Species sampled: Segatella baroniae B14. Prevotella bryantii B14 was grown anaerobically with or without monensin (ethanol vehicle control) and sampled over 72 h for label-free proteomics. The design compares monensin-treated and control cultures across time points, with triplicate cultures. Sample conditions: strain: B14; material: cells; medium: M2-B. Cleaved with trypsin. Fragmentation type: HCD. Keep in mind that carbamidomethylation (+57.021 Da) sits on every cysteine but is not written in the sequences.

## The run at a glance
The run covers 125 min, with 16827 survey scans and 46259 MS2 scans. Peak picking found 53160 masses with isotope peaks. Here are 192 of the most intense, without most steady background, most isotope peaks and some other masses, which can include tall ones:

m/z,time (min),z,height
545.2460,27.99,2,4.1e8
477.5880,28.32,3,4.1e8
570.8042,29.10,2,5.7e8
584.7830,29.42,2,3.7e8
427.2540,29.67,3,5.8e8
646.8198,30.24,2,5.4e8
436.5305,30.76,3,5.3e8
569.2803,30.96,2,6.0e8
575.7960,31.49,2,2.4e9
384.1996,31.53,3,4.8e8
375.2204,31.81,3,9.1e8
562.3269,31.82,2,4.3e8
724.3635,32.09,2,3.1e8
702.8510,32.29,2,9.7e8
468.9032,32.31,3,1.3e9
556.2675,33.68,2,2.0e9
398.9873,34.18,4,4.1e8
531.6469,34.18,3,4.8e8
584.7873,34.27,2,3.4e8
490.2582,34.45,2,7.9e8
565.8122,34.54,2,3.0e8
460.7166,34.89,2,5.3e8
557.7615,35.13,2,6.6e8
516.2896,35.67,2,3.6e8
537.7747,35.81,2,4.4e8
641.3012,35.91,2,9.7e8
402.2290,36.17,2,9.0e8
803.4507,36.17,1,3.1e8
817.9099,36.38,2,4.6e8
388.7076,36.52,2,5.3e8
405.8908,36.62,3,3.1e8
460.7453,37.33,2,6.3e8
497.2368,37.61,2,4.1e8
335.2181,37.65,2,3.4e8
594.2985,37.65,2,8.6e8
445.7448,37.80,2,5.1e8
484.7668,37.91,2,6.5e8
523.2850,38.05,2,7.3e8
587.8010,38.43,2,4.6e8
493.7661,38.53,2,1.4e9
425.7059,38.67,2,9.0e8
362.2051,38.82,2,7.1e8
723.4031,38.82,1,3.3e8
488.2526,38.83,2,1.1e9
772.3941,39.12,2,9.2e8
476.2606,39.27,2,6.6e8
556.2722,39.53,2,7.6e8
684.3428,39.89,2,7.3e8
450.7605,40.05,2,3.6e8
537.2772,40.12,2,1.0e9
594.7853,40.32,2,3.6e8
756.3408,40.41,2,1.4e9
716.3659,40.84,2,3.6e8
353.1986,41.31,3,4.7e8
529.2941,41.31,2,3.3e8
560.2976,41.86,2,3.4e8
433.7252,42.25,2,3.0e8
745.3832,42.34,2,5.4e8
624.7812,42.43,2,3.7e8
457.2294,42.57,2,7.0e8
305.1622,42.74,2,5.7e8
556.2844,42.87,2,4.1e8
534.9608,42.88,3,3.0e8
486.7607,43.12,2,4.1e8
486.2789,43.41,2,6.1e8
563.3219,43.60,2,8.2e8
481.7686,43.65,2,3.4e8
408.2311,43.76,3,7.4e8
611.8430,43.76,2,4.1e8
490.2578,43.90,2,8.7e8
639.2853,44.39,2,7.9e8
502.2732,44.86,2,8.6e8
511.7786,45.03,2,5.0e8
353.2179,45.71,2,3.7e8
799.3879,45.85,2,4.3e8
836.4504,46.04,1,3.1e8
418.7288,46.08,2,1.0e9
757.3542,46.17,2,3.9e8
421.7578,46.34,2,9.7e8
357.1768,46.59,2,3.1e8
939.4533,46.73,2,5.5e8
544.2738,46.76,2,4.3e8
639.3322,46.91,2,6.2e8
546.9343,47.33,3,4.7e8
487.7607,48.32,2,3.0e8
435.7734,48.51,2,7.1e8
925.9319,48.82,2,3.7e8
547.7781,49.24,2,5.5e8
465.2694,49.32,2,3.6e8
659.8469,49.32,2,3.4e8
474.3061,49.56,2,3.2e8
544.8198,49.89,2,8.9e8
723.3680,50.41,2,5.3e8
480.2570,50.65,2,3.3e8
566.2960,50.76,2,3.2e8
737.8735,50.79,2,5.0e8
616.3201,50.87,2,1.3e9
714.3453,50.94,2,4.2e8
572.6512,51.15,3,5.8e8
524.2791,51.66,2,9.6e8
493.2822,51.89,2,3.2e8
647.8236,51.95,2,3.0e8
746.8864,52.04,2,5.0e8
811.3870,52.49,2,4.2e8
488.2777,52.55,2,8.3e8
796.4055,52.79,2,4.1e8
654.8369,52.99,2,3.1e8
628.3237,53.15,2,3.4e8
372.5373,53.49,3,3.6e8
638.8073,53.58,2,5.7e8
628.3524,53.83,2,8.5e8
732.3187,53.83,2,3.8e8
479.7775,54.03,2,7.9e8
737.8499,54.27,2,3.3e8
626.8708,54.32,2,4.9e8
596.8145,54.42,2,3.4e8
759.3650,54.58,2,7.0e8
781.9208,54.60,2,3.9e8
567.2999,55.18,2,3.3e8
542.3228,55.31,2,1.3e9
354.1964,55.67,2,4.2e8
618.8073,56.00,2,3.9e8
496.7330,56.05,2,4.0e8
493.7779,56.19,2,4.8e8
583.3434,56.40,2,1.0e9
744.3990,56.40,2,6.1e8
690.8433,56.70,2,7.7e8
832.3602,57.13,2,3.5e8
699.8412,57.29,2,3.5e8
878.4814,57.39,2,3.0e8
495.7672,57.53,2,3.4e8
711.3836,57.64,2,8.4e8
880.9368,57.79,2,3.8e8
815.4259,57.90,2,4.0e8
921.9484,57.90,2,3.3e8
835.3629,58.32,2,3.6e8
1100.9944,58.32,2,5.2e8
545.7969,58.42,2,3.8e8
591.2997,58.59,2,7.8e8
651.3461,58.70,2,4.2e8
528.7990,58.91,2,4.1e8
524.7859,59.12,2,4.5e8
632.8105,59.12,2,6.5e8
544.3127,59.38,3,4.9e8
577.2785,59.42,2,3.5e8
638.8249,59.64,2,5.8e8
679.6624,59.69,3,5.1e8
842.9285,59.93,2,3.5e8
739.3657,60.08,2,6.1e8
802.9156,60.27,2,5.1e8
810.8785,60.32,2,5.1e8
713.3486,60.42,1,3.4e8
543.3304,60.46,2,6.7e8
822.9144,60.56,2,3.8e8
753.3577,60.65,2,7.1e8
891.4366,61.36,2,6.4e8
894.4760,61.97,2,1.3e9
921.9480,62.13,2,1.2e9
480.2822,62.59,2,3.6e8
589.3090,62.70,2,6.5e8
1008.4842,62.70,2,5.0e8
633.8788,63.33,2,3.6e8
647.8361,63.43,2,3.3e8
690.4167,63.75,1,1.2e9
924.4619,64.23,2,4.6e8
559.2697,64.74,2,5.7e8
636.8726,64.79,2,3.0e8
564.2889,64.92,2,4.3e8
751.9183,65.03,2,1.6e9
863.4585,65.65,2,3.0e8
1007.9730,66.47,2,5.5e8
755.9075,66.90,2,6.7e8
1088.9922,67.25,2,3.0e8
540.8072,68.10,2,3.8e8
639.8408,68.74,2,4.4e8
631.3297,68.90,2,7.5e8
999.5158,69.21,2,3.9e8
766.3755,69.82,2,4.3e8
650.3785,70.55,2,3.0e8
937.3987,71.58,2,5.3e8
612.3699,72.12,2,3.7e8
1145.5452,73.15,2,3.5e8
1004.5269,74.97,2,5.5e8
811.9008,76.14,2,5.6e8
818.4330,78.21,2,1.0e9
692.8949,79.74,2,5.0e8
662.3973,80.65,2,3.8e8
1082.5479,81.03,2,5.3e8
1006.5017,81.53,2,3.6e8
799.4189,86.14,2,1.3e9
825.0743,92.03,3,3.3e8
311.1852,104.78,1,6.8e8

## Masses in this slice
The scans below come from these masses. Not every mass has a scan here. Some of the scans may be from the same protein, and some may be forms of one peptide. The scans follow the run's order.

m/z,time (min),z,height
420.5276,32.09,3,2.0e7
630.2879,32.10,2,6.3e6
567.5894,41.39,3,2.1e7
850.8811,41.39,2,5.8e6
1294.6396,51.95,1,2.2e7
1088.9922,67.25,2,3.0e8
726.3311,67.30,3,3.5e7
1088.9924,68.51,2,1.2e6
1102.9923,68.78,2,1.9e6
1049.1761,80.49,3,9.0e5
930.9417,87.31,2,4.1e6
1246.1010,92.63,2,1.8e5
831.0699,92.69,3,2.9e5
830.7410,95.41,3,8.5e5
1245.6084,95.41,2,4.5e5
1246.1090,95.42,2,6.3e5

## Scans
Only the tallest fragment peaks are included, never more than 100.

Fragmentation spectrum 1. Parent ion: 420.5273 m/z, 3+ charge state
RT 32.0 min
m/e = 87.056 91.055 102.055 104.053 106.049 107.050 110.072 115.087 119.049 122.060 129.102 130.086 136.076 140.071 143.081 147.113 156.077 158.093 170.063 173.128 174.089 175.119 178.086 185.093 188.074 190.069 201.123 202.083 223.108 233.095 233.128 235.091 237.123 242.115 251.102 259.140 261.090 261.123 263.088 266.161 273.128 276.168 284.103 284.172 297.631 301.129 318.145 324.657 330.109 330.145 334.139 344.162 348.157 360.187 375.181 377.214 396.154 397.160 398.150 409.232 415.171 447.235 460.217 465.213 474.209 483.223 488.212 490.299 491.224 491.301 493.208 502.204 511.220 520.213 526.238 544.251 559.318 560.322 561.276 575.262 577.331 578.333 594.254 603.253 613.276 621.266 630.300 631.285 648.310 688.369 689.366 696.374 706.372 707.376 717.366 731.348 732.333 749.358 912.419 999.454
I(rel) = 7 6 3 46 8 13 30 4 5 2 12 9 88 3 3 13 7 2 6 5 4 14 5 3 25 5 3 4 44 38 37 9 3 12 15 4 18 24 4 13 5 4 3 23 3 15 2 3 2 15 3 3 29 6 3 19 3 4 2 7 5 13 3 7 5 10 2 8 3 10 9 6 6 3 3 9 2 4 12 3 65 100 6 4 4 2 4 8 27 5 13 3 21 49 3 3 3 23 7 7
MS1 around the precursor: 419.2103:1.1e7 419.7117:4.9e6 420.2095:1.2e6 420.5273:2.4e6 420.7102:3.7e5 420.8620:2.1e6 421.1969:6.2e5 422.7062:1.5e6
Matched peaks:
m/z 147.113: y(1)
m/z 284.172: y(2)
m/z 447.235: y(3)
m/z 561.276: y(4)
m/z 648.310: y(5)
m/z 324.657: y(5)^2
m/z 749.358: y(6)
m/z 375.181: y(6)^2
m/z 912.419: y(7)
m/z 999.454: y(8)
m/z 261.123: b(2)
m/z 348.157: b(3)
m/z 511.220: b(4)
m/z 129.102: y(1)-H2O
m/z 130.086: y(1)-NH3
m/z 266.161: y(2)-H2O
m/z 544.251: y(4)-NH3
m/z 630.300: y(5)-H2O
m/z 631.285: y(5)-NH3
m/z 731.348: y(6)-H2O
m/z 732.333: y(6)-NH3
m/z 491.224: y(8)-H2O^2
m/z 330.145: b(3)-H2O
m/z 493.208: b(4)-H2O
m/z 594.254: b(5)-H2O
m/z 233.128: a(2)
m/z 483.223: a(4)
m/z 415.171: NYH internal
m/z 502.204: SNYH internal
m/z 87.056: imm. N
m/z 110.072: imm. H
m/z 136.076: imm. Y
Best candidate: PYSYTSNYHK
Probability correct: 99%

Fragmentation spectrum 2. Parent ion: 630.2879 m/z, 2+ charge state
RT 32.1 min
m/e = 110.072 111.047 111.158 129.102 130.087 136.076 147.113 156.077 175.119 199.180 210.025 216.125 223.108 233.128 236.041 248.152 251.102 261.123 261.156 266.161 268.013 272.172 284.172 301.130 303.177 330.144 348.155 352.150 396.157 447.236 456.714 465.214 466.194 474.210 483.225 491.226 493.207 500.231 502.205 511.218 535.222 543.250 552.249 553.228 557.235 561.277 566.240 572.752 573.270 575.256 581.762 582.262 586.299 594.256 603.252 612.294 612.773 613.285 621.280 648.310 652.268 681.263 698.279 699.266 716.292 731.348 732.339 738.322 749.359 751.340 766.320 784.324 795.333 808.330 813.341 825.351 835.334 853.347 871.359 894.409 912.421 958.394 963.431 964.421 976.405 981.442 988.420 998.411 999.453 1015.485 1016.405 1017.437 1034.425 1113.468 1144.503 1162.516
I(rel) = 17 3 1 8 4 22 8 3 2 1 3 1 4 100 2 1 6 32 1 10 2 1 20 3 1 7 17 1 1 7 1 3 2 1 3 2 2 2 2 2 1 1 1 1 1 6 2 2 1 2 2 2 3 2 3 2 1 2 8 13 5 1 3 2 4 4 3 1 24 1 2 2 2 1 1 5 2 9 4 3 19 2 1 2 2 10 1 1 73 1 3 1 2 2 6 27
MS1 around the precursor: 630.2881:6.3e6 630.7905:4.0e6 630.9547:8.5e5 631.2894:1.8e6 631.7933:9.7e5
Same neutral mass as scan 1, in a different charge state and at about the same time. Recurring here: scan 1's y(1), y(2), y(3), y(4), y(5), y(6), y(7) and y(8).
Matched peaks:
m/z 147.113: y(1)
m/z 284.172: y(2)
m/z 447.236: y(3)
m/z 561.277: y(4)
m/z 648.310: y(5)
m/z 749.359: y(6)
m/z 912.421: y(7)
m/z 456.714: y(7)^2
m/z 999.453: y(8)
m/z 500.231: y(8)^2
m/z 1162.516: y(9)
m/z 581.762: y(9)^2
m/z 261.123: b(2)
m/z 348.155: b(3)
m/z 511.218: b(4)
m/z 813.341: b(7)
m/z 976.405: b(8)
m/z 1113.468: b(9)
m/z 557.235: b(9)^2
m/z 129.102: y(1)-H2O
m/z 130.087: y(1)-NH3
m/z 266.161: y(2)-H2O
m/z 731.348: y(6)-H2O
m/z 894.409: y(7)-H2O
m/z 981.442: y(8)-H2O
m/z 491.226: y(8)-H2O^2
m/z 1144.503: y(9)-H2O
m/z 572.752: y(9)-H2O^2
m/z 330.144: b(3)-H2O
m/z 493.207: b(4)-H2O
m/z 594.256: b(5)-H2O
m/z 795.333: b(7)-H2O
m/z 958.394: b(8)-H2O
m/z 233.128: a(2)
m/z 483.225: a(4)
m/z 621.280: precursor-H2O^2
m/z 223.108: YS-CO internal
m/z 251.102: YS internal
m/z 301.130: YH internal
m/z 352.150: SYT internal
m/z 466.194: YTSN internal
m/z 502.205: SNYH internal
m/z 110.072: imm. H
m/z 136.076: imm. Y
m/z 582.262: y(9)^2 iso1
Best candidate: PYSYTSNYHK
Probability correct: 99%

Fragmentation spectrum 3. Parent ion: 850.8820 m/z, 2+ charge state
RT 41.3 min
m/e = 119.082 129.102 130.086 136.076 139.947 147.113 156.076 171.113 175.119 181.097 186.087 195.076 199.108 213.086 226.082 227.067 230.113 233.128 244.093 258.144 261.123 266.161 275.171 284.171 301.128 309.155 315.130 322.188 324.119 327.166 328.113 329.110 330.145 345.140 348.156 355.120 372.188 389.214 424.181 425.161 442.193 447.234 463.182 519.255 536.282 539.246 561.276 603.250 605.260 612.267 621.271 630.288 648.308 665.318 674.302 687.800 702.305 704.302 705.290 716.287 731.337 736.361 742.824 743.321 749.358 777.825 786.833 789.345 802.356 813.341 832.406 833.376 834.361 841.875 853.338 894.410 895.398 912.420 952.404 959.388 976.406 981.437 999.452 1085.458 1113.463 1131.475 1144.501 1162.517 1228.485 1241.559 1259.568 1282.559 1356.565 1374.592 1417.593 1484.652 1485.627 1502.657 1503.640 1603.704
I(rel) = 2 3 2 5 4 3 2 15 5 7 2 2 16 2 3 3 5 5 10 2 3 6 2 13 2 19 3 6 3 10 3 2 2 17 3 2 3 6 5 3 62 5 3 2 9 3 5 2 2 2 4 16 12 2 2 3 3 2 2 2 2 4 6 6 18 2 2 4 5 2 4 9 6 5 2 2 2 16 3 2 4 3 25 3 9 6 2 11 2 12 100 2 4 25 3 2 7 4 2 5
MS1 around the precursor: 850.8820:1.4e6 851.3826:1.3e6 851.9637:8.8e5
Compared with scan 2, this peptide measures about 441.19 Da heavier. Recurring here: that scan's y(2), y(3), y(4), y(5), y(6), y(7), y(8) and y(9). Shifted by that mass, divided by the ion's charge: that scan's b(2) to 702.305 (b(6) here), b(3) to 789.345 (b(7) here), b(4) to 952.404 (b(8) here), b(8) to 1417.593 (b(12) here), b(9)^2 to 777.825 (b(13)^2 here).
Matched peaks:
m/z 147.113: y(1)
m/z 284.171: y(2)
m/z 447.234: y(3)
m/z 561.276: y(4)
m/z 648.308: y(5)
m/z 749.358: y(6)
m/z 912.420: y(7)
m/z 999.452: y(8)
m/z 1162.517: y(9)
m/z 1259.568: y(10)
m/z 630.288: y(10)^2
m/z 1374.592: y(11)
m/z 687.800: y(11)^2
m/z 1502.657: y(12)
m/z 1603.704: y(13)
m/z 802.356: y(13)^2
m/z 199.108: b(2)
m/z 327.166: b(3)
m/z 442.193: b(4)
m/z 539.246: b(5)
m/z 702.305: b(6)
m/z 789.345: b(7)
m/z 952.404: b(8)
m/z 1417.593: b(12)
m/z 777.825: b(13)^2
m/z 129.102: y(1)-H2O
m/z 130.086: y(1)-NH3
m/z 266.161: y(2)-H2O
m/z 894.410: y(7)-H2O
m/z 895.398: y(7)-NH3
m/z 981.437: y(8)-H2O
m/z 1144.501: y(9)-H2O
m/z 1241.559: y(10)-H2O
m/z 1484.652: y(12)-H2O
m/z 1485.627: y(12)-NH3
m/z 742.824: y(12)-H2O^2
m/z 743.321: y(12)-NH3^2
m/z 181.097: b(2)-H2O
m/z 309.155: b(3)-H2O
m/z 424.181: b(4)-H2O
m/z 425.161: b(4)-NH3
m/z 171.113: a(2)
m/z 841.875: precursor-H2O^2
m/z 213.086: DP internal
m/z 230.113: TQ internal
m/z 233.128: PY-CO internal
m/z 244.093: QD internal
m/z 261.123: PY internal
m/z 301.128: YH internal
m/z 330.145: PYS-H2O internal
m/z 345.140: TQD internal
m/z 348.156: PYS internal
m/z 463.182: DPYS internal
m/z 612.267: PYSYT internal
m/z 136.076: imm. Y
Best candidate: PTQDPYSYTSNYHK
Probability correct: 99%

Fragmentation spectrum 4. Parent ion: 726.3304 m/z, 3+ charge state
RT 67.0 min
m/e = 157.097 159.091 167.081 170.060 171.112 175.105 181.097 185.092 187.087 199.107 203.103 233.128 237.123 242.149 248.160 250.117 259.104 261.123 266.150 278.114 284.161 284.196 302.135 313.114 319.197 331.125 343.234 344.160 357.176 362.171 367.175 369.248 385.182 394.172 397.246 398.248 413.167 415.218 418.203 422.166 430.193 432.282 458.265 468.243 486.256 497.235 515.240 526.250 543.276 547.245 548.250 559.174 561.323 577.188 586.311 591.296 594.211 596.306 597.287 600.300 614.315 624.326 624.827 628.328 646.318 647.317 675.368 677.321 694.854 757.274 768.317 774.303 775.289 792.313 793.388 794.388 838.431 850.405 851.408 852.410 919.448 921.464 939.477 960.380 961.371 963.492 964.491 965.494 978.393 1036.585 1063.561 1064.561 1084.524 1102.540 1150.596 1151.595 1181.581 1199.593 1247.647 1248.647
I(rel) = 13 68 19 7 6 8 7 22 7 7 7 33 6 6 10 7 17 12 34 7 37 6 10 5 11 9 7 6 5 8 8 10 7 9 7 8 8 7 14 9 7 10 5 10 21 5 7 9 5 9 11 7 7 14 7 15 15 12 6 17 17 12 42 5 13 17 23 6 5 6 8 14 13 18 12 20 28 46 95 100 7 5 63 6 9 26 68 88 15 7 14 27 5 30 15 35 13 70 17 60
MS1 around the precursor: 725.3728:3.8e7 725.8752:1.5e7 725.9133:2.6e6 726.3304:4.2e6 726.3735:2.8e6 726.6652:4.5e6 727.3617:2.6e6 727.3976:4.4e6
Matched peaks:
m/z 248.160: y(2)
m/z 319.197: y(3)
m/z 432.282: y(4)
m/z 561.323: y(5)
m/z 675.368: y(6)
m/z 838.431: y(7)
m/z 939.477: y(8)
m/z 1102.540: y(9)
m/z 1199.593: y(10)
m/z 600.300: y(10)^2
m/z 259.104: b(3)
m/z 422.166: b(4)
m/z 594.211: b(6)
m/z 792.313: b(8)
m/z 978.393: b(9)
m/z 921.464: y(8)-H2O
m/z 1084.524: y(9)-H2O
m/z 1181.581: y(10)-H2O
m/z 591.296: y(10)-H2O^2
m/z 577.188: b(6)-NH3
m/z 774.303: b(8)-H2O
m/z 775.289: b(8)-NH3
m/z 960.380: b(9)-H2O
m/z 961.371: b(9)-NH3
m/z 394.172: a(4)
m/z 344.160: PYT-H2O internal
m/z 357.176: NEL internal
m/z 362.171: PYT internal
m/z 415.218: ELAT internal
m/z 548.250: TWPY internal
m/z 768.317: PYTYNE internal
m/z 159.091: imm. W
Best candidate: SGNYGDPTWPYTYNELATK
Probability correct: 99%

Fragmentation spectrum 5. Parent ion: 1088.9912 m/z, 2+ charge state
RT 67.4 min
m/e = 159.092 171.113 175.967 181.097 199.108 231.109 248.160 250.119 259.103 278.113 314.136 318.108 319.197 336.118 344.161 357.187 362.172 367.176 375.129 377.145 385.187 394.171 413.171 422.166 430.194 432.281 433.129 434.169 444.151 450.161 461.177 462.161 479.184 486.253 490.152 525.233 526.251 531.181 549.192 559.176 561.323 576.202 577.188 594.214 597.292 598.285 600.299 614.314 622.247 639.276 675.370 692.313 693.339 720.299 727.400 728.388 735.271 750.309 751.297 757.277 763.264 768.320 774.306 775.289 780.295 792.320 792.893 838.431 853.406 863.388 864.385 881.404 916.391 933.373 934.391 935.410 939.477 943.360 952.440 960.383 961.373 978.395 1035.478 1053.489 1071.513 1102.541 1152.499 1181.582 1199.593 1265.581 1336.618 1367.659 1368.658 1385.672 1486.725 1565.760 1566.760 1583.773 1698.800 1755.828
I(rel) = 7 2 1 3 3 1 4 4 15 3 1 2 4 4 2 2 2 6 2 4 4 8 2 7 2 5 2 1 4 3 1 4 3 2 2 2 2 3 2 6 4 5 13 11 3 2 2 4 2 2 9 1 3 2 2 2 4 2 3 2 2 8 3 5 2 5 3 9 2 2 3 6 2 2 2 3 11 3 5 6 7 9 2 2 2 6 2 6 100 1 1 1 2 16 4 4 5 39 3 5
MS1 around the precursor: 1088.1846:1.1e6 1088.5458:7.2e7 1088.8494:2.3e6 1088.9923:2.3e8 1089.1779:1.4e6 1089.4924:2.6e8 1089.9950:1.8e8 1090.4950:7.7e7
Same neutral mass as scan 4, in a different charge state and at about the same time. Recurring here: scan 4's y(4), y(5), y(6), y(7), y(8), y(9), y(10) and y(10)^2.
Matched peaks:
m/z 248.160: y(2)
m/z 319.197: y(3)
m/z 432.281: y(4)
m/z 561.323: y(5)
m/z 675.370: y(6)
m/z 838.431: y(7)
m/z 939.477: y(8)
m/z 1102.541: y(9)
m/z 1199.593: y(10)
m/z 600.299: y(10)^2
m/z 1385.672: y(11)
m/z 693.339: y(11)^2
m/z 1486.725: y(12)
m/z 1583.773: y(13)
m/z 1698.800: y(14)
m/z 1755.828: y(15)
m/z 259.103: b(3)
m/z 422.166: b(4)
m/z 479.184: b(5)
m/z 594.214: b(6)
m/z 792.320: b(8)
m/z 978.395: b(9)
m/z 1181.582: y(10)-H2O
m/z 1367.659: y(11)-H2O
m/z 1368.658: y(11)-NH3
m/z 1565.760: y(13)-H2O
m/z 1566.760: y(13)-NH3
m/z 461.177: b(5)-H2O
m/z 462.161: b(5)-NH3
m/z 576.202: b(6)-H2O
m/z 577.188: b(6)-NH3
m/z 774.306: b(8)-H2O
m/z 775.289: b(8)-NH3
m/z 960.383: b(9)-H2O
m/z 961.373: b(9)-NH3
m/z 231.109: a(3)
m/z 394.171: a(4)
m/z 171.113: PT-CO internal
m/z 181.097: PT-H2O internal
m/z 199.108: PT internal
m/z 250.119: NY-CO internal
m/z 278.113: NY internal
m/z 314.136: DPT internal
m/z 336.118: YGD internal
m/z 344.161: PYT-H2O internal
m/z 362.172: PYT internal
m/z 367.176: PTW-H2O internal
m/z 385.187: PTW internal
m/z 450.161: NYGD internal
m/z 525.233: PYTY internal
m/z 639.276: PYTYN internal
m/z 768.320: PYTYNE internal
m/z 159.092: imm. W
Best candidate: SGNYGDPTWPYTYNELATK
Probability correct: 99%

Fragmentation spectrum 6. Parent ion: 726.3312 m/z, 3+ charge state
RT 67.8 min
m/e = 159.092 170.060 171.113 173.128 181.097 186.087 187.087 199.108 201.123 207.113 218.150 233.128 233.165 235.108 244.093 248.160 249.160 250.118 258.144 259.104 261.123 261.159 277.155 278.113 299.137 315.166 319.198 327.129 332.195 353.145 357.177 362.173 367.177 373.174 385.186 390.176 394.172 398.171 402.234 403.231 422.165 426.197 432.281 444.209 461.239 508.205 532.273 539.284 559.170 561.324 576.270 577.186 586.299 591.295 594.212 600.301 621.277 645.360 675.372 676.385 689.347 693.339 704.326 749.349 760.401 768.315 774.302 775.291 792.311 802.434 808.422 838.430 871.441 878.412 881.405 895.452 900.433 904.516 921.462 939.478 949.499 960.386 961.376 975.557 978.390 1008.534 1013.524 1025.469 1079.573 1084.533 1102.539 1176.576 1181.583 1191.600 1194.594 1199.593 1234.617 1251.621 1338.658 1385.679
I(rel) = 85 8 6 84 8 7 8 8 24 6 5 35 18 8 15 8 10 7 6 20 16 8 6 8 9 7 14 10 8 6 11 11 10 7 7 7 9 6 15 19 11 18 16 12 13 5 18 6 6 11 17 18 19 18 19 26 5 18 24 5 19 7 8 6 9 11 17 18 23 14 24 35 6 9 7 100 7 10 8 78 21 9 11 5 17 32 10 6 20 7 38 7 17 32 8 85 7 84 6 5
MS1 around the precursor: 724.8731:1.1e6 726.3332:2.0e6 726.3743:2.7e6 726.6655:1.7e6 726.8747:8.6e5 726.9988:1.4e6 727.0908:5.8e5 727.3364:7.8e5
The same precursor as scan 4. Recurring here: that scan's y(4), y(5), y(6), y(7), y(8), y(9), y(10) and y(10)^2.
Matched peaks:
m/z 248.160: y(2)
m/z 319.198: y(3)
m/z 432.281: y(4)
m/z 561.324: y(5)
m/z 675.372: y(6)
m/z 838.430: y(7)
m/z 939.478: y(8)
m/z 1102.539: y(9)
m/z 1199.593: y(10)
m/z 600.301: y(10)^2
m/z 1385.679: y(11)
m/z 693.339: y(11)^2
m/z 878.412: y(15)^2
m/z 259.104: b(3)
m/z 422.165: b(4)
m/z 594.212: b(6)
m/z 792.311: b(8)
m/z 978.390: b(9)
m/z 921.462: y(8)-H2O
m/z 461.239: y(8)-H2O^2
m/z 1084.533: y(9)-H2O
m/z 1181.583: y(10)-H2O
m/z 591.295: y(10)-H2O^2
m/z 577.186: b(6)-NH3
m/z 774.302: b(8)-H2O
m/z 775.291: b(8)-NH3
m/z 960.386: b(9)-H2O
m/z 961.376: b(9)-NH3
m/z 394.172: a(4)
m/z 357.177: NEL internal
m/z 362.173: PYT internal
m/z 367.177: PTW-H2O internal
m/z 385.186: PTW internal
m/z 508.205: TYNE internal
m/z 768.315: PYTYNE internal
m/z 159.092: imm. W
Best candidate: SGNYGDPTWPYTYNELATK
Probability correct: 99%

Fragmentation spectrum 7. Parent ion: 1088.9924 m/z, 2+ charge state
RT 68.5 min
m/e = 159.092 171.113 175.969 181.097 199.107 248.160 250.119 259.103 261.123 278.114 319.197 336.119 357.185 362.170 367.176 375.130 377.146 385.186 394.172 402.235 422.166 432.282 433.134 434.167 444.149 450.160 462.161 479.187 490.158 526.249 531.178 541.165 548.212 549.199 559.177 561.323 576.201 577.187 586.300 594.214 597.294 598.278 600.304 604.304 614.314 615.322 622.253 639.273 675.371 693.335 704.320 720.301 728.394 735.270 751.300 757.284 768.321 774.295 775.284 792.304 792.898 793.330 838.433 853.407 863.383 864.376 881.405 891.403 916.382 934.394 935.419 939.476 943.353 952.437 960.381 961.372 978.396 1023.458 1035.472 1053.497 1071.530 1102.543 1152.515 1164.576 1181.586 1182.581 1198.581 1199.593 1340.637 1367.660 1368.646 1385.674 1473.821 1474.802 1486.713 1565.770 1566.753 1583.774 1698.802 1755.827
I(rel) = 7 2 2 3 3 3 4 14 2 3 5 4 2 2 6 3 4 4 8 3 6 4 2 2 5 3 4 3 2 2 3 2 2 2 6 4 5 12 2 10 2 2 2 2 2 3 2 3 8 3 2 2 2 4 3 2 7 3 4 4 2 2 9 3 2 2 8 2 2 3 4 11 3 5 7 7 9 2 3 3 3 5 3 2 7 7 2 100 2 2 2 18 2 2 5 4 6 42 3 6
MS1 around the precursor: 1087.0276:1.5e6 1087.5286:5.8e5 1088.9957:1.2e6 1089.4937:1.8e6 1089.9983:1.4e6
The same neutral mass as scan 4, in a different charge state. Recurring here: that scan's y(4), y(5), y(6), y(7), y(8), y(9), y(10) and y(10)^2.
Matched peaks:
m/z 248.160: y(2)
m/z 319.197: y(3)
m/z 432.282: y(4)
m/z 561.323: y(5)
m/z 675.371: y(6)
m/z 838.433: y(7)
m/z 939.476: y(8)
m/z 1102.543: y(9)
m/z 1199.593: y(10)
m/z 600.304: y(10)^2
m/z 1385.674: y(11)
m/z 693.335: y(11)^2
m/z 1486.713: y(12)
m/z 1583.774: y(13)
m/z 1698.802: y(14)
m/z 1755.827: y(15)
m/z 259.103: b(3)
m/z 422.166: b(4)
m/z 479.187: b(5)
m/z 594.214: b(6)
m/z 978.396: b(9)
m/z 1181.586: y(10)-H2O
m/z 1182.581: y(10)-NH3
m/z 1367.660: y(11)-H2O
m/z 1368.646: y(11)-NH3
m/z 1565.770: y(13)-H2O
m/z 1566.753: y(13)-NH3
m/z 462.161: b(5)-NH3
m/z 576.201: b(6)-H2O
m/z 577.187: b(6)-NH3
m/z 775.284: b(8)-NH3
m/z 960.381: b(9)-H2O
m/z 961.372: b(9)-NH3
m/z 394.172: a(4)
m/z 171.113: PT-CO internal
m/z 181.097: PT-H2O internal
m/z 199.107: PT internal
m/z 250.119: NY-CO internal
m/z 261.123: PY internal
m/z 278.114: NY internal
m/z 336.119: YGD internal
m/z 362.170: PYT internal
m/z 367.176: PTW-H2O internal
m/z 385.186: PTW internal
m/z 450.160: NYGD internal
m/z 639.273: PYTYN internal
m/z 768.321: PYTYNE internal
m/z 159.092: imm. W
Best candidate: SGNYGDPTWPYTYNELATK
Probability correct: 99%

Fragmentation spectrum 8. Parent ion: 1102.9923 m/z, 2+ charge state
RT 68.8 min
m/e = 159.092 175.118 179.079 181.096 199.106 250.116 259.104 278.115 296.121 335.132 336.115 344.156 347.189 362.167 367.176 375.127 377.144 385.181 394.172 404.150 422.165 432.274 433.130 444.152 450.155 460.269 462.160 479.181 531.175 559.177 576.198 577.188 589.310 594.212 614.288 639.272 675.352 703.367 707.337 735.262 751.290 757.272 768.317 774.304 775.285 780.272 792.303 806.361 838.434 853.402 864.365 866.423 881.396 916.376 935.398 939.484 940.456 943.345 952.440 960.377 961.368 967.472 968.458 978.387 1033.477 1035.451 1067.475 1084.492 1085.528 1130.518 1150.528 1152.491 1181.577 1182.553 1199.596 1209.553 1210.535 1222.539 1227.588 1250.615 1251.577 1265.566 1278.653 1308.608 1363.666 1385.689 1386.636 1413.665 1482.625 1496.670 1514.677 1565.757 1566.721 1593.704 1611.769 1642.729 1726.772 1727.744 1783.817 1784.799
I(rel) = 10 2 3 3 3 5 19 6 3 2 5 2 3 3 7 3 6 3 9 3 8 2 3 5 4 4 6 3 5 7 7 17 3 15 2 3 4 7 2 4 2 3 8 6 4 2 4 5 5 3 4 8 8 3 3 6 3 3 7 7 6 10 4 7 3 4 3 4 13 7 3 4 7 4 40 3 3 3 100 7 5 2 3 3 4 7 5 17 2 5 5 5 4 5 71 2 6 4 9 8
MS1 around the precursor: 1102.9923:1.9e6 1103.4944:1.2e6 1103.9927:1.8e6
Against scan 6, the neutral mass is about 28.00 Da heavier. Shared peaks include scan 6's b(3), b(4), b(6), b(8) and b(9). Moved by the same mass: scan 6's y(3) to 347.189, y(4) to 460.269, y(5) to 589.310, y(6) to 703.367, y(7) to 866.423.
Matched peaks:
m/z 347.189: y(3)
m/z 460.269: y(4)
m/z 589.310: y(5)
m/z 703.367: y(6)
m/z 866.423: y(7)
m/z 967.472: y(8)
m/z 1130.518: y(9)
m/z 1227.588: y(10)
m/z 614.288: y(10)^2
m/z 1413.665: y(11)
m/z 707.337: y(11)^2
m/z 1611.769: y(13)
m/z 1726.772: y(14)
m/z 1783.817: y(15)
m/z 259.104: b(3)
m/z 422.165: b(4)
m/z 479.181: b(5)
m/z 594.212: b(6)
m/z 792.303: b(8)
m/z 978.387: b(9)
m/z 404.150: b(4)-H2O
m/z 462.160: b(5)-NH3
m/z 576.198: b(6)-H2O
m/z 577.188: b(6)-NH3
m/z 774.304: b(8)-H2O
m/z 775.285: b(8)-NH3
m/z 960.377: b(9)-H2O
m/z 961.368: b(9)-NH3
m/z 394.172: a(4)
m/z 181.096: PT-H2O internal
m/z 199.106: PT internal
m/z 250.116: NY-CO internal
m/z 278.115: NY internal
m/z 335.132: GNY internal
m/z 336.115: YGD internal
m/z 362.167: PYT internal
m/z 639.272: PYTYN internal
m/z 768.317: PYTYNE internal
m/z 159.092: imm. W
Best candidate: SGNYGDPTWPYTYNELAT(+27.99)K
Probability correct: 85%
Next best: something unlisted (15%)

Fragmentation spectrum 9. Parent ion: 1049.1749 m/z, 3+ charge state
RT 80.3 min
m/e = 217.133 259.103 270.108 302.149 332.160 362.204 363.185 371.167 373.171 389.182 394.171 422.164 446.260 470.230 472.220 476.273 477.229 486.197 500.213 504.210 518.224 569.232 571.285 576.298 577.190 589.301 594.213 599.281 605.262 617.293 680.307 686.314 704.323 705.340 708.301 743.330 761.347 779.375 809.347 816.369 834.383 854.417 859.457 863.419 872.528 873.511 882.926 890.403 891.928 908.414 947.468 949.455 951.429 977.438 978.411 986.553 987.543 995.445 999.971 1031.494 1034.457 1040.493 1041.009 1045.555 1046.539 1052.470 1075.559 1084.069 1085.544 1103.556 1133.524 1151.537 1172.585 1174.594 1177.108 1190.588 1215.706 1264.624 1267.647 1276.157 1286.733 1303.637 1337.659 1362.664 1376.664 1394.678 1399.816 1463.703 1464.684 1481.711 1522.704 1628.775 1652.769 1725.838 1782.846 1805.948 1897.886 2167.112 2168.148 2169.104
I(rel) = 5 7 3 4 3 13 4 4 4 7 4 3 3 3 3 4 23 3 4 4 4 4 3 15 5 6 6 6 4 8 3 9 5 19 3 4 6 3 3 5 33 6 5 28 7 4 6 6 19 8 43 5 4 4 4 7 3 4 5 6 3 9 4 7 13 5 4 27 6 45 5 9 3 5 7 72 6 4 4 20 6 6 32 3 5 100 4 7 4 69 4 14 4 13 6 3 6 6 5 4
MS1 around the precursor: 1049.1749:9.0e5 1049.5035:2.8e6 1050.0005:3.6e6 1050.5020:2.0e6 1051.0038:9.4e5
Matched peaks:
m/z 363.185: y(3)
m/z 476.273: y(4)
m/z 986.553: y(9)
m/z 1215.706: y(11)
m/z 1286.733: y(12)
m/z 1399.816: y(13)
m/z 1805.948: y(16)
m/z 2167.112: y(19)
m/z 1084.069: y(19)^2
m/z 1177.108: y(20)^2
m/z 1276.157: y(22)^2
m/z 259.103: b(3)
m/z 422.164: b(4)
m/z 594.213: b(6)
m/z 978.411: b(9)
m/z 1075.559: y(19)-NH3^2
m/z 1267.647: y(22)-NH3^2
m/z 577.190: b(6)-NH3
m/z 394.171: a(4)
Best candidate: SGNYGDPTWPYTYNELATKNPLSVLSEK isolated at M+1
Probability correct: 90%

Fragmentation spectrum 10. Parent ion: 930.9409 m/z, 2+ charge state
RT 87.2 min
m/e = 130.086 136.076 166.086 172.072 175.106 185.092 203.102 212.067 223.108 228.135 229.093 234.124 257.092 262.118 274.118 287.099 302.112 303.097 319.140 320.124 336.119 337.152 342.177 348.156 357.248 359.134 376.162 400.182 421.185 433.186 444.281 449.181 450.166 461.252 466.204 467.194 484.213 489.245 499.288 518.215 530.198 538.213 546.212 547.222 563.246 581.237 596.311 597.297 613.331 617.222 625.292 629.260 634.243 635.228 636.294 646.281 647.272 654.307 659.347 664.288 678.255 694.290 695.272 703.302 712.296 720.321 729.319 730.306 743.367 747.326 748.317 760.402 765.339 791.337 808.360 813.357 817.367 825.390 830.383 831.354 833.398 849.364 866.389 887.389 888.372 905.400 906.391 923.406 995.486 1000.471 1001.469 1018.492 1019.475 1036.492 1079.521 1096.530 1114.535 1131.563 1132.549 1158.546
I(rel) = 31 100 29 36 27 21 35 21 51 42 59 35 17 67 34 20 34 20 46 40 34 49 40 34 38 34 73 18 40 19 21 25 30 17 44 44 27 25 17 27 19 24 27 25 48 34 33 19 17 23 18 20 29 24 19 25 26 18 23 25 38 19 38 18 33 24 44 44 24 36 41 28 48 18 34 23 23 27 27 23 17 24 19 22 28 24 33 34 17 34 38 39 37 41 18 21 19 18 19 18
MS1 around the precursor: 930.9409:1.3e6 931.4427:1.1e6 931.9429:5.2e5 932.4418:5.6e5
Matched peaks:
m/z 166.086: y(1)
m/z 223.108: y(2)
m/z 337.152: y(3)
m/z 484.213: y(4)
m/z 712.296: y(6)
m/z 825.390: y(7)
m/z 995.486: y(9)
m/z 1096.530: y(10)
m/z 203.102: b(2)
m/z 538.213: b(5)
m/z 765.339: b(7)
m/z 866.389: b(8)
m/z 923.406: b(9)
m/z 1036.492: b(10)
m/z 319.140: y(3)-H2O
m/z 320.124: y(3)-NH3
m/z 466.204: y(4)-H2O
m/z 467.194: y(4)-NH3
m/z 581.237: y(5)-NH3
m/z 695.272: y(6)-NH3
m/z 808.360: y(7)-NH3
m/z 1079.521: y(10)-NH3
m/z 185.092: b(2)-H2O
m/z 348.156: b(3)-H2O
m/z 634.243: b(6)-H2O
m/z 635.228: b(6)-NH3
m/z 747.326: b(7)-H2O
m/z 748.317: b(7)-NH3
m/z 849.364: b(8)-NH3
m/z 905.400: b(9)-H2O
m/z 906.391: b(9)-NH3
m/z 1018.492: b(10)-H2O
m/z 1019.475: b(10)-NH3
m/z 1131.563: b(11)-H2O
m/z 1132.549: b(11)-NH3
m/z 175.106: a(2)
m/z 287.099: GDN internal
m/z 336.119: YGD internal
m/z 342.177: LNN internal
m/z 376.162: NNF internal
m/z 400.182: GDNL internal
m/z 489.245: LNNF internal
m/z 136.076: imm. Y
Best candidate: TTYGDNLTGLLNNFNGF
Probability correct: 99%

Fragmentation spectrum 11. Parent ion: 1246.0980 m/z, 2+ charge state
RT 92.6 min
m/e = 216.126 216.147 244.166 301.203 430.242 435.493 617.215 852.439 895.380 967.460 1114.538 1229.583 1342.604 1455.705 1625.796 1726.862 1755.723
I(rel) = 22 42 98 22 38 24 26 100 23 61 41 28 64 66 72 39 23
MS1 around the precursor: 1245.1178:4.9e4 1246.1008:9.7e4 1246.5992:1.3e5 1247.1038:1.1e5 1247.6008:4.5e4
Against scan 10, the neutral mass is about 630.31 Da heavier. Shifted by that mass: that scan's y(3) to 967.460 (y(8) here), y(4) to 1114.538 (y(9) here), y(6) to 1342.604 (y(11) here), y(7) to 1455.705 (y(12) here), y(9) to 1625.796 (y(14) here).
Matched peaks:
m/z 244.166: y(2)
m/z 430.242: y(3)
m/z 852.439: y(7)
m/z 967.460: y(8)
m/z 1114.538: y(9)
m/z 1342.604: y(11)
m/z 1455.705: y(12)
m/z 1625.796: y(14)
m/z 1726.862: y(15)
Best candidate: TTYGDNLTGLLNNFN(+0.98)GFFAWPK
Probability correct: 90%

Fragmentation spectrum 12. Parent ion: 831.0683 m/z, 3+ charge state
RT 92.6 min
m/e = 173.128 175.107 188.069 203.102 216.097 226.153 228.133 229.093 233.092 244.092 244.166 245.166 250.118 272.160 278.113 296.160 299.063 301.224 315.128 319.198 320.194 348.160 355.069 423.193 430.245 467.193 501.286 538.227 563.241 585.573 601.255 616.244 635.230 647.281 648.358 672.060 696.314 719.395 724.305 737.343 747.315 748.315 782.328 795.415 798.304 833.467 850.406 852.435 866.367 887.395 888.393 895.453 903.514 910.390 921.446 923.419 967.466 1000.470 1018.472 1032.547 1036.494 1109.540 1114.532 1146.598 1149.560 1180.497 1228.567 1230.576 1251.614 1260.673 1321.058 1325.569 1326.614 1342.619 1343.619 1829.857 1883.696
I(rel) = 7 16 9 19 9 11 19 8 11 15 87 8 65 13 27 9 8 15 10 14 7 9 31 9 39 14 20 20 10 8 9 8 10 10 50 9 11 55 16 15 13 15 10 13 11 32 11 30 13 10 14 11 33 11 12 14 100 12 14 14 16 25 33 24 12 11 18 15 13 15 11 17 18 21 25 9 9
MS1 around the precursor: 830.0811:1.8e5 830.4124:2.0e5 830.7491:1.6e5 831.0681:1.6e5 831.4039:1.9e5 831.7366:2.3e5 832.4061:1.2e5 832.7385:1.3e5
Same neutral mass as scan 11, at another charge and at about the same time. Shared peaks include that scan's y(2), y(3), y(7), y(8), y(9) and y(11).
Matched peaks:
m/z 244.166: y(2)
m/z 430.245: y(3)
m/z 501.286: y(4)
m/z 648.358: y(5)
m/z 795.415: y(6)
m/z 852.435: y(7)
m/z 967.466: y(8)
m/z 1114.532: y(9)
m/z 1228.567: y(10)
m/z 1342.619: y(11)
m/z 203.102: b(2)
m/z 423.193: b(4)
m/z 923.419: b(9)
m/z 1036.494: b(10)
m/z 1149.560: b(11)
m/z 226.153: y(2)-H2O
m/z 1325.569: y(11)-NH3
m/z 348.160: b(3)-H2O
m/z 635.230: b(6)-NH3
m/z 748.315: b(7)-NH3
m/z 1018.472: b(10)-H2O
m/z 175.107: a(2)
m/z 272.160: LTG internal
m/z 467.193: FN(+0.98)GF internal
m/z 1343.619: y(11) iso1
Best candidate: TTYGDNLTGLLNNFN(+0.98)GFFAWPK
Probability correct: 99%

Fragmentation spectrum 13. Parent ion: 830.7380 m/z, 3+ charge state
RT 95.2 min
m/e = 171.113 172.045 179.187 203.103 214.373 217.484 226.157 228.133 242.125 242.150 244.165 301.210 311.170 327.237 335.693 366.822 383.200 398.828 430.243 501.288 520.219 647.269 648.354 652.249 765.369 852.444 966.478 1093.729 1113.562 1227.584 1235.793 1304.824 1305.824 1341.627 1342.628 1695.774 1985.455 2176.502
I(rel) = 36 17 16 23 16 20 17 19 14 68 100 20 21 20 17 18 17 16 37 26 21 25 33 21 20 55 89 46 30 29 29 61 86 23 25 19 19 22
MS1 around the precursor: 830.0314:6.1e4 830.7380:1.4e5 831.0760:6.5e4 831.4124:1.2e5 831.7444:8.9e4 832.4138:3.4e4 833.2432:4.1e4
Relative to scan 11, the neutral mass is about 0.99 Da lighter. The peaks in common include that scan's y(2), y(3) and y(7). Shifted by that mass: that scan's y(8) to 966.478, y(9) to 1113.562, y(11) to 1341.627.
Matched peaks:
m/z 244.165: y(2)
m/z 430.243: y(3)
m/z 501.288: y(4)
m/z 648.354: y(5)
m/z 852.444: y(7)
m/z 966.478: y(8)
m/z 1113.562: y(9)
m/z 1227.584: y(10)
m/z 1341.627: y(11)
m/z 203.103: b(2)
m/z 652.249: b(6)
m/z 1695.774: b(16)
m/z 226.157: y(2)-H2O
m/z 171.113: GL internal
m/z 228.133: NL internal
m/z 1342.628: y(11) iso1
Best candidate: TTYGDNLTGLLNNFNGFFAWPK
Probability correct: 99%

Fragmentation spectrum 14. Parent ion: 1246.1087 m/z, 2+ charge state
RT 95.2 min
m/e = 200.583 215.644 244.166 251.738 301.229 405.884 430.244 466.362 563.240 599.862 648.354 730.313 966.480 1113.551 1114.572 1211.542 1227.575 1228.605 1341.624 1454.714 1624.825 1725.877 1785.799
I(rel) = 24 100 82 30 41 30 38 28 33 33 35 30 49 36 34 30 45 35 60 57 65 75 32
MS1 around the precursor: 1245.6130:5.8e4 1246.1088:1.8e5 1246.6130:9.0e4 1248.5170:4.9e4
Matched peaks:
m/z 244.166: y(2)
m/z 430.244: y(3)
m/z 648.354: y(5)
m/z 966.480: y(8)
m/z 1113.551: y(9)
m/z 1227.575: y(10)
m/z 1341.624: y(11)
m/z 1454.714: y(12)
m/z 1624.825: y(14)
m/z 1725.877: y(15)
Best candidate: TTYGDNLTGLLNNFNGFFAWPK isolated at M+1
Probability correct: 90%

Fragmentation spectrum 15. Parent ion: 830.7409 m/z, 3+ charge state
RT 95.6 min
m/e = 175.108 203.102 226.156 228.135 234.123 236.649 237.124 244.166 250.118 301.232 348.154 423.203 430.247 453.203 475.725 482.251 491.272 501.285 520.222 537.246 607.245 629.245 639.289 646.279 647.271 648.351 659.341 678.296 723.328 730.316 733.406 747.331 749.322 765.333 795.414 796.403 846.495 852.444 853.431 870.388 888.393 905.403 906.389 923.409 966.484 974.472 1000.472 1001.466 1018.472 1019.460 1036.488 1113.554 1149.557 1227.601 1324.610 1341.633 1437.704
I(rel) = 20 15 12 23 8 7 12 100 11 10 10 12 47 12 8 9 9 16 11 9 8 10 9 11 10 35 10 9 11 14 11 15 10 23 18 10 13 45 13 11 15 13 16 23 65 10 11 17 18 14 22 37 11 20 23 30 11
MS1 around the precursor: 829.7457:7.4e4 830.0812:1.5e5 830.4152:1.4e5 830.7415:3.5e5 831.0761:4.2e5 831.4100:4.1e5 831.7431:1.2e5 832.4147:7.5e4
Same precursor as scan 13 and at about the same time. Recurring here: that scan's y(3), y(4), y(5), y(7), y(8), y(9), y(10) and y(11).
Matched peaks:
m/z 244.166: y(2)
m/z 430.247: y(3)
m/z 501.285: y(4)
m/z 648.351: y(5)
m/z 795.414: y(6)
m/z 852.444: y(7)
m/z 966.484: y(8)
m/z 1113.554: y(9)
m/z 1227.601: y(10)
m/z 1341.633: y(11)
m/z 203.102: b(2)
m/z 765.333: b(7)
m/z 923.409: b(9)
m/z 1036.488: b(10)
m/z 1149.557: b(11)
m/z 226.156: y(2)-H2O
m/z 1324.610: y(11)-NH3
m/z 1437.704: y(12)-NH3
m/z 348.154: b(3)-H2O
m/z 747.331: b(7)-H2O
m/z 905.403: b(9)-H2O
m/z 906.389: b(9)-NH3
m/z 1018.472: b(10)-H2O
m/z 1019.460: b(10)-NH3
m/z 175.108: a(2)
m/z 228.135: NL internal
m/z 423.203: GFFA internal
Best candidate: TTYGDNLTGLLNNFNGFFAWPK
Probability correct: 99%

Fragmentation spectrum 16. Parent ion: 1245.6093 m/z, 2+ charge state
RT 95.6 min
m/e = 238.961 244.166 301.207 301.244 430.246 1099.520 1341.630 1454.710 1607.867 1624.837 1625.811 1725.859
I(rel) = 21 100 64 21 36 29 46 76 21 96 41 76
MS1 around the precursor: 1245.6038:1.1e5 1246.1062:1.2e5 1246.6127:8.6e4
Same neutral mass as scan 15, at another charge and at about the same time. Shared peaks include scan 15's y(2), y(3) and y(11).
Matched peaks:
m/z 244.166: y(2)
m/z 430.246: y(3)
m/z 1341.630: y(11)
m/z 1454.710: y(12)
m/z 1624.837: y(14)
m/z 1725.859: y(15)
Best candidate: TTYGDNLTGLLNNFNGFFAWPK
Probability correct: 90%

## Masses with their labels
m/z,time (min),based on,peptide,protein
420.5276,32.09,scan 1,PYSYTSNYHK,Outer membrane protein (D8DXY3)
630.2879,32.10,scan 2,PYSYTSNYHK,Outer membrane protein (D8DXY3)
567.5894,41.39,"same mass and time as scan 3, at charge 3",PTQDPYSYTSNYHK,Outer membrane protein (D8DXY3)
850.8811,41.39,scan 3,PTQDPYSYTSNYHK,Outer membrane protein (D8DXY3)
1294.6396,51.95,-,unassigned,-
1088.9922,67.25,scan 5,SGNYGDPTWPYTYNELATK,Outer membrane protein (D8DXY3)
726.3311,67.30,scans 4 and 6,SGNYGDPTWPYTYNELATK,Outer membrane protein (D8DXY3)
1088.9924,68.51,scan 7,SGNYGDPTWPYTYNELATK,Outer membrane protein (D8DXY3)
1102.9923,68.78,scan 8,SGNYGDPTWPYTYNELAT(+27.99)K,Outer membrane protein (D8DXY3)
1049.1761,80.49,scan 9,SGNYGDPTWPYTYNELATKNPLSVLSEK isolated at M+1,Outer membrane protein (D8DXY3)
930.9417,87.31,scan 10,TTYGDNLTGLLNNFNGF,Outer membrane protein (D8DXY3)
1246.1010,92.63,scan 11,TTYGDNLTGLLNNFN(+0.98)GFFAWPK,Outer membrane protein (D8DXY3)
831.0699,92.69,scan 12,TTYGDNLTGLLNNFN(+0.98)GFFAWPK,Outer membrane protein (D8DXY3)
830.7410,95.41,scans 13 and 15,TTYGDNLTGLLNNFNGFFAWPK,Outer membrane protein (D8DXY3)
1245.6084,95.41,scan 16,TTYGDNLTGLLNNFNGFFAWPK,Outer membrane protein (D8DXY3)
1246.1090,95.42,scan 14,TTYGDNLTGLLNNFNGFFAWPK isolated at M+1,Outer membrane protein (D8DXY3)

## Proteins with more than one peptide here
- Scans 1, 2, 3, 4, 5, 6, 7, 8, 9, 10, 11, 12, 13, 14, 15 and 16: 6 peptides of Outer membrane protein (PBR_0332, D8DXY3, Segatella baroniae). These scans cover residues 387-450 of its 1030 residues.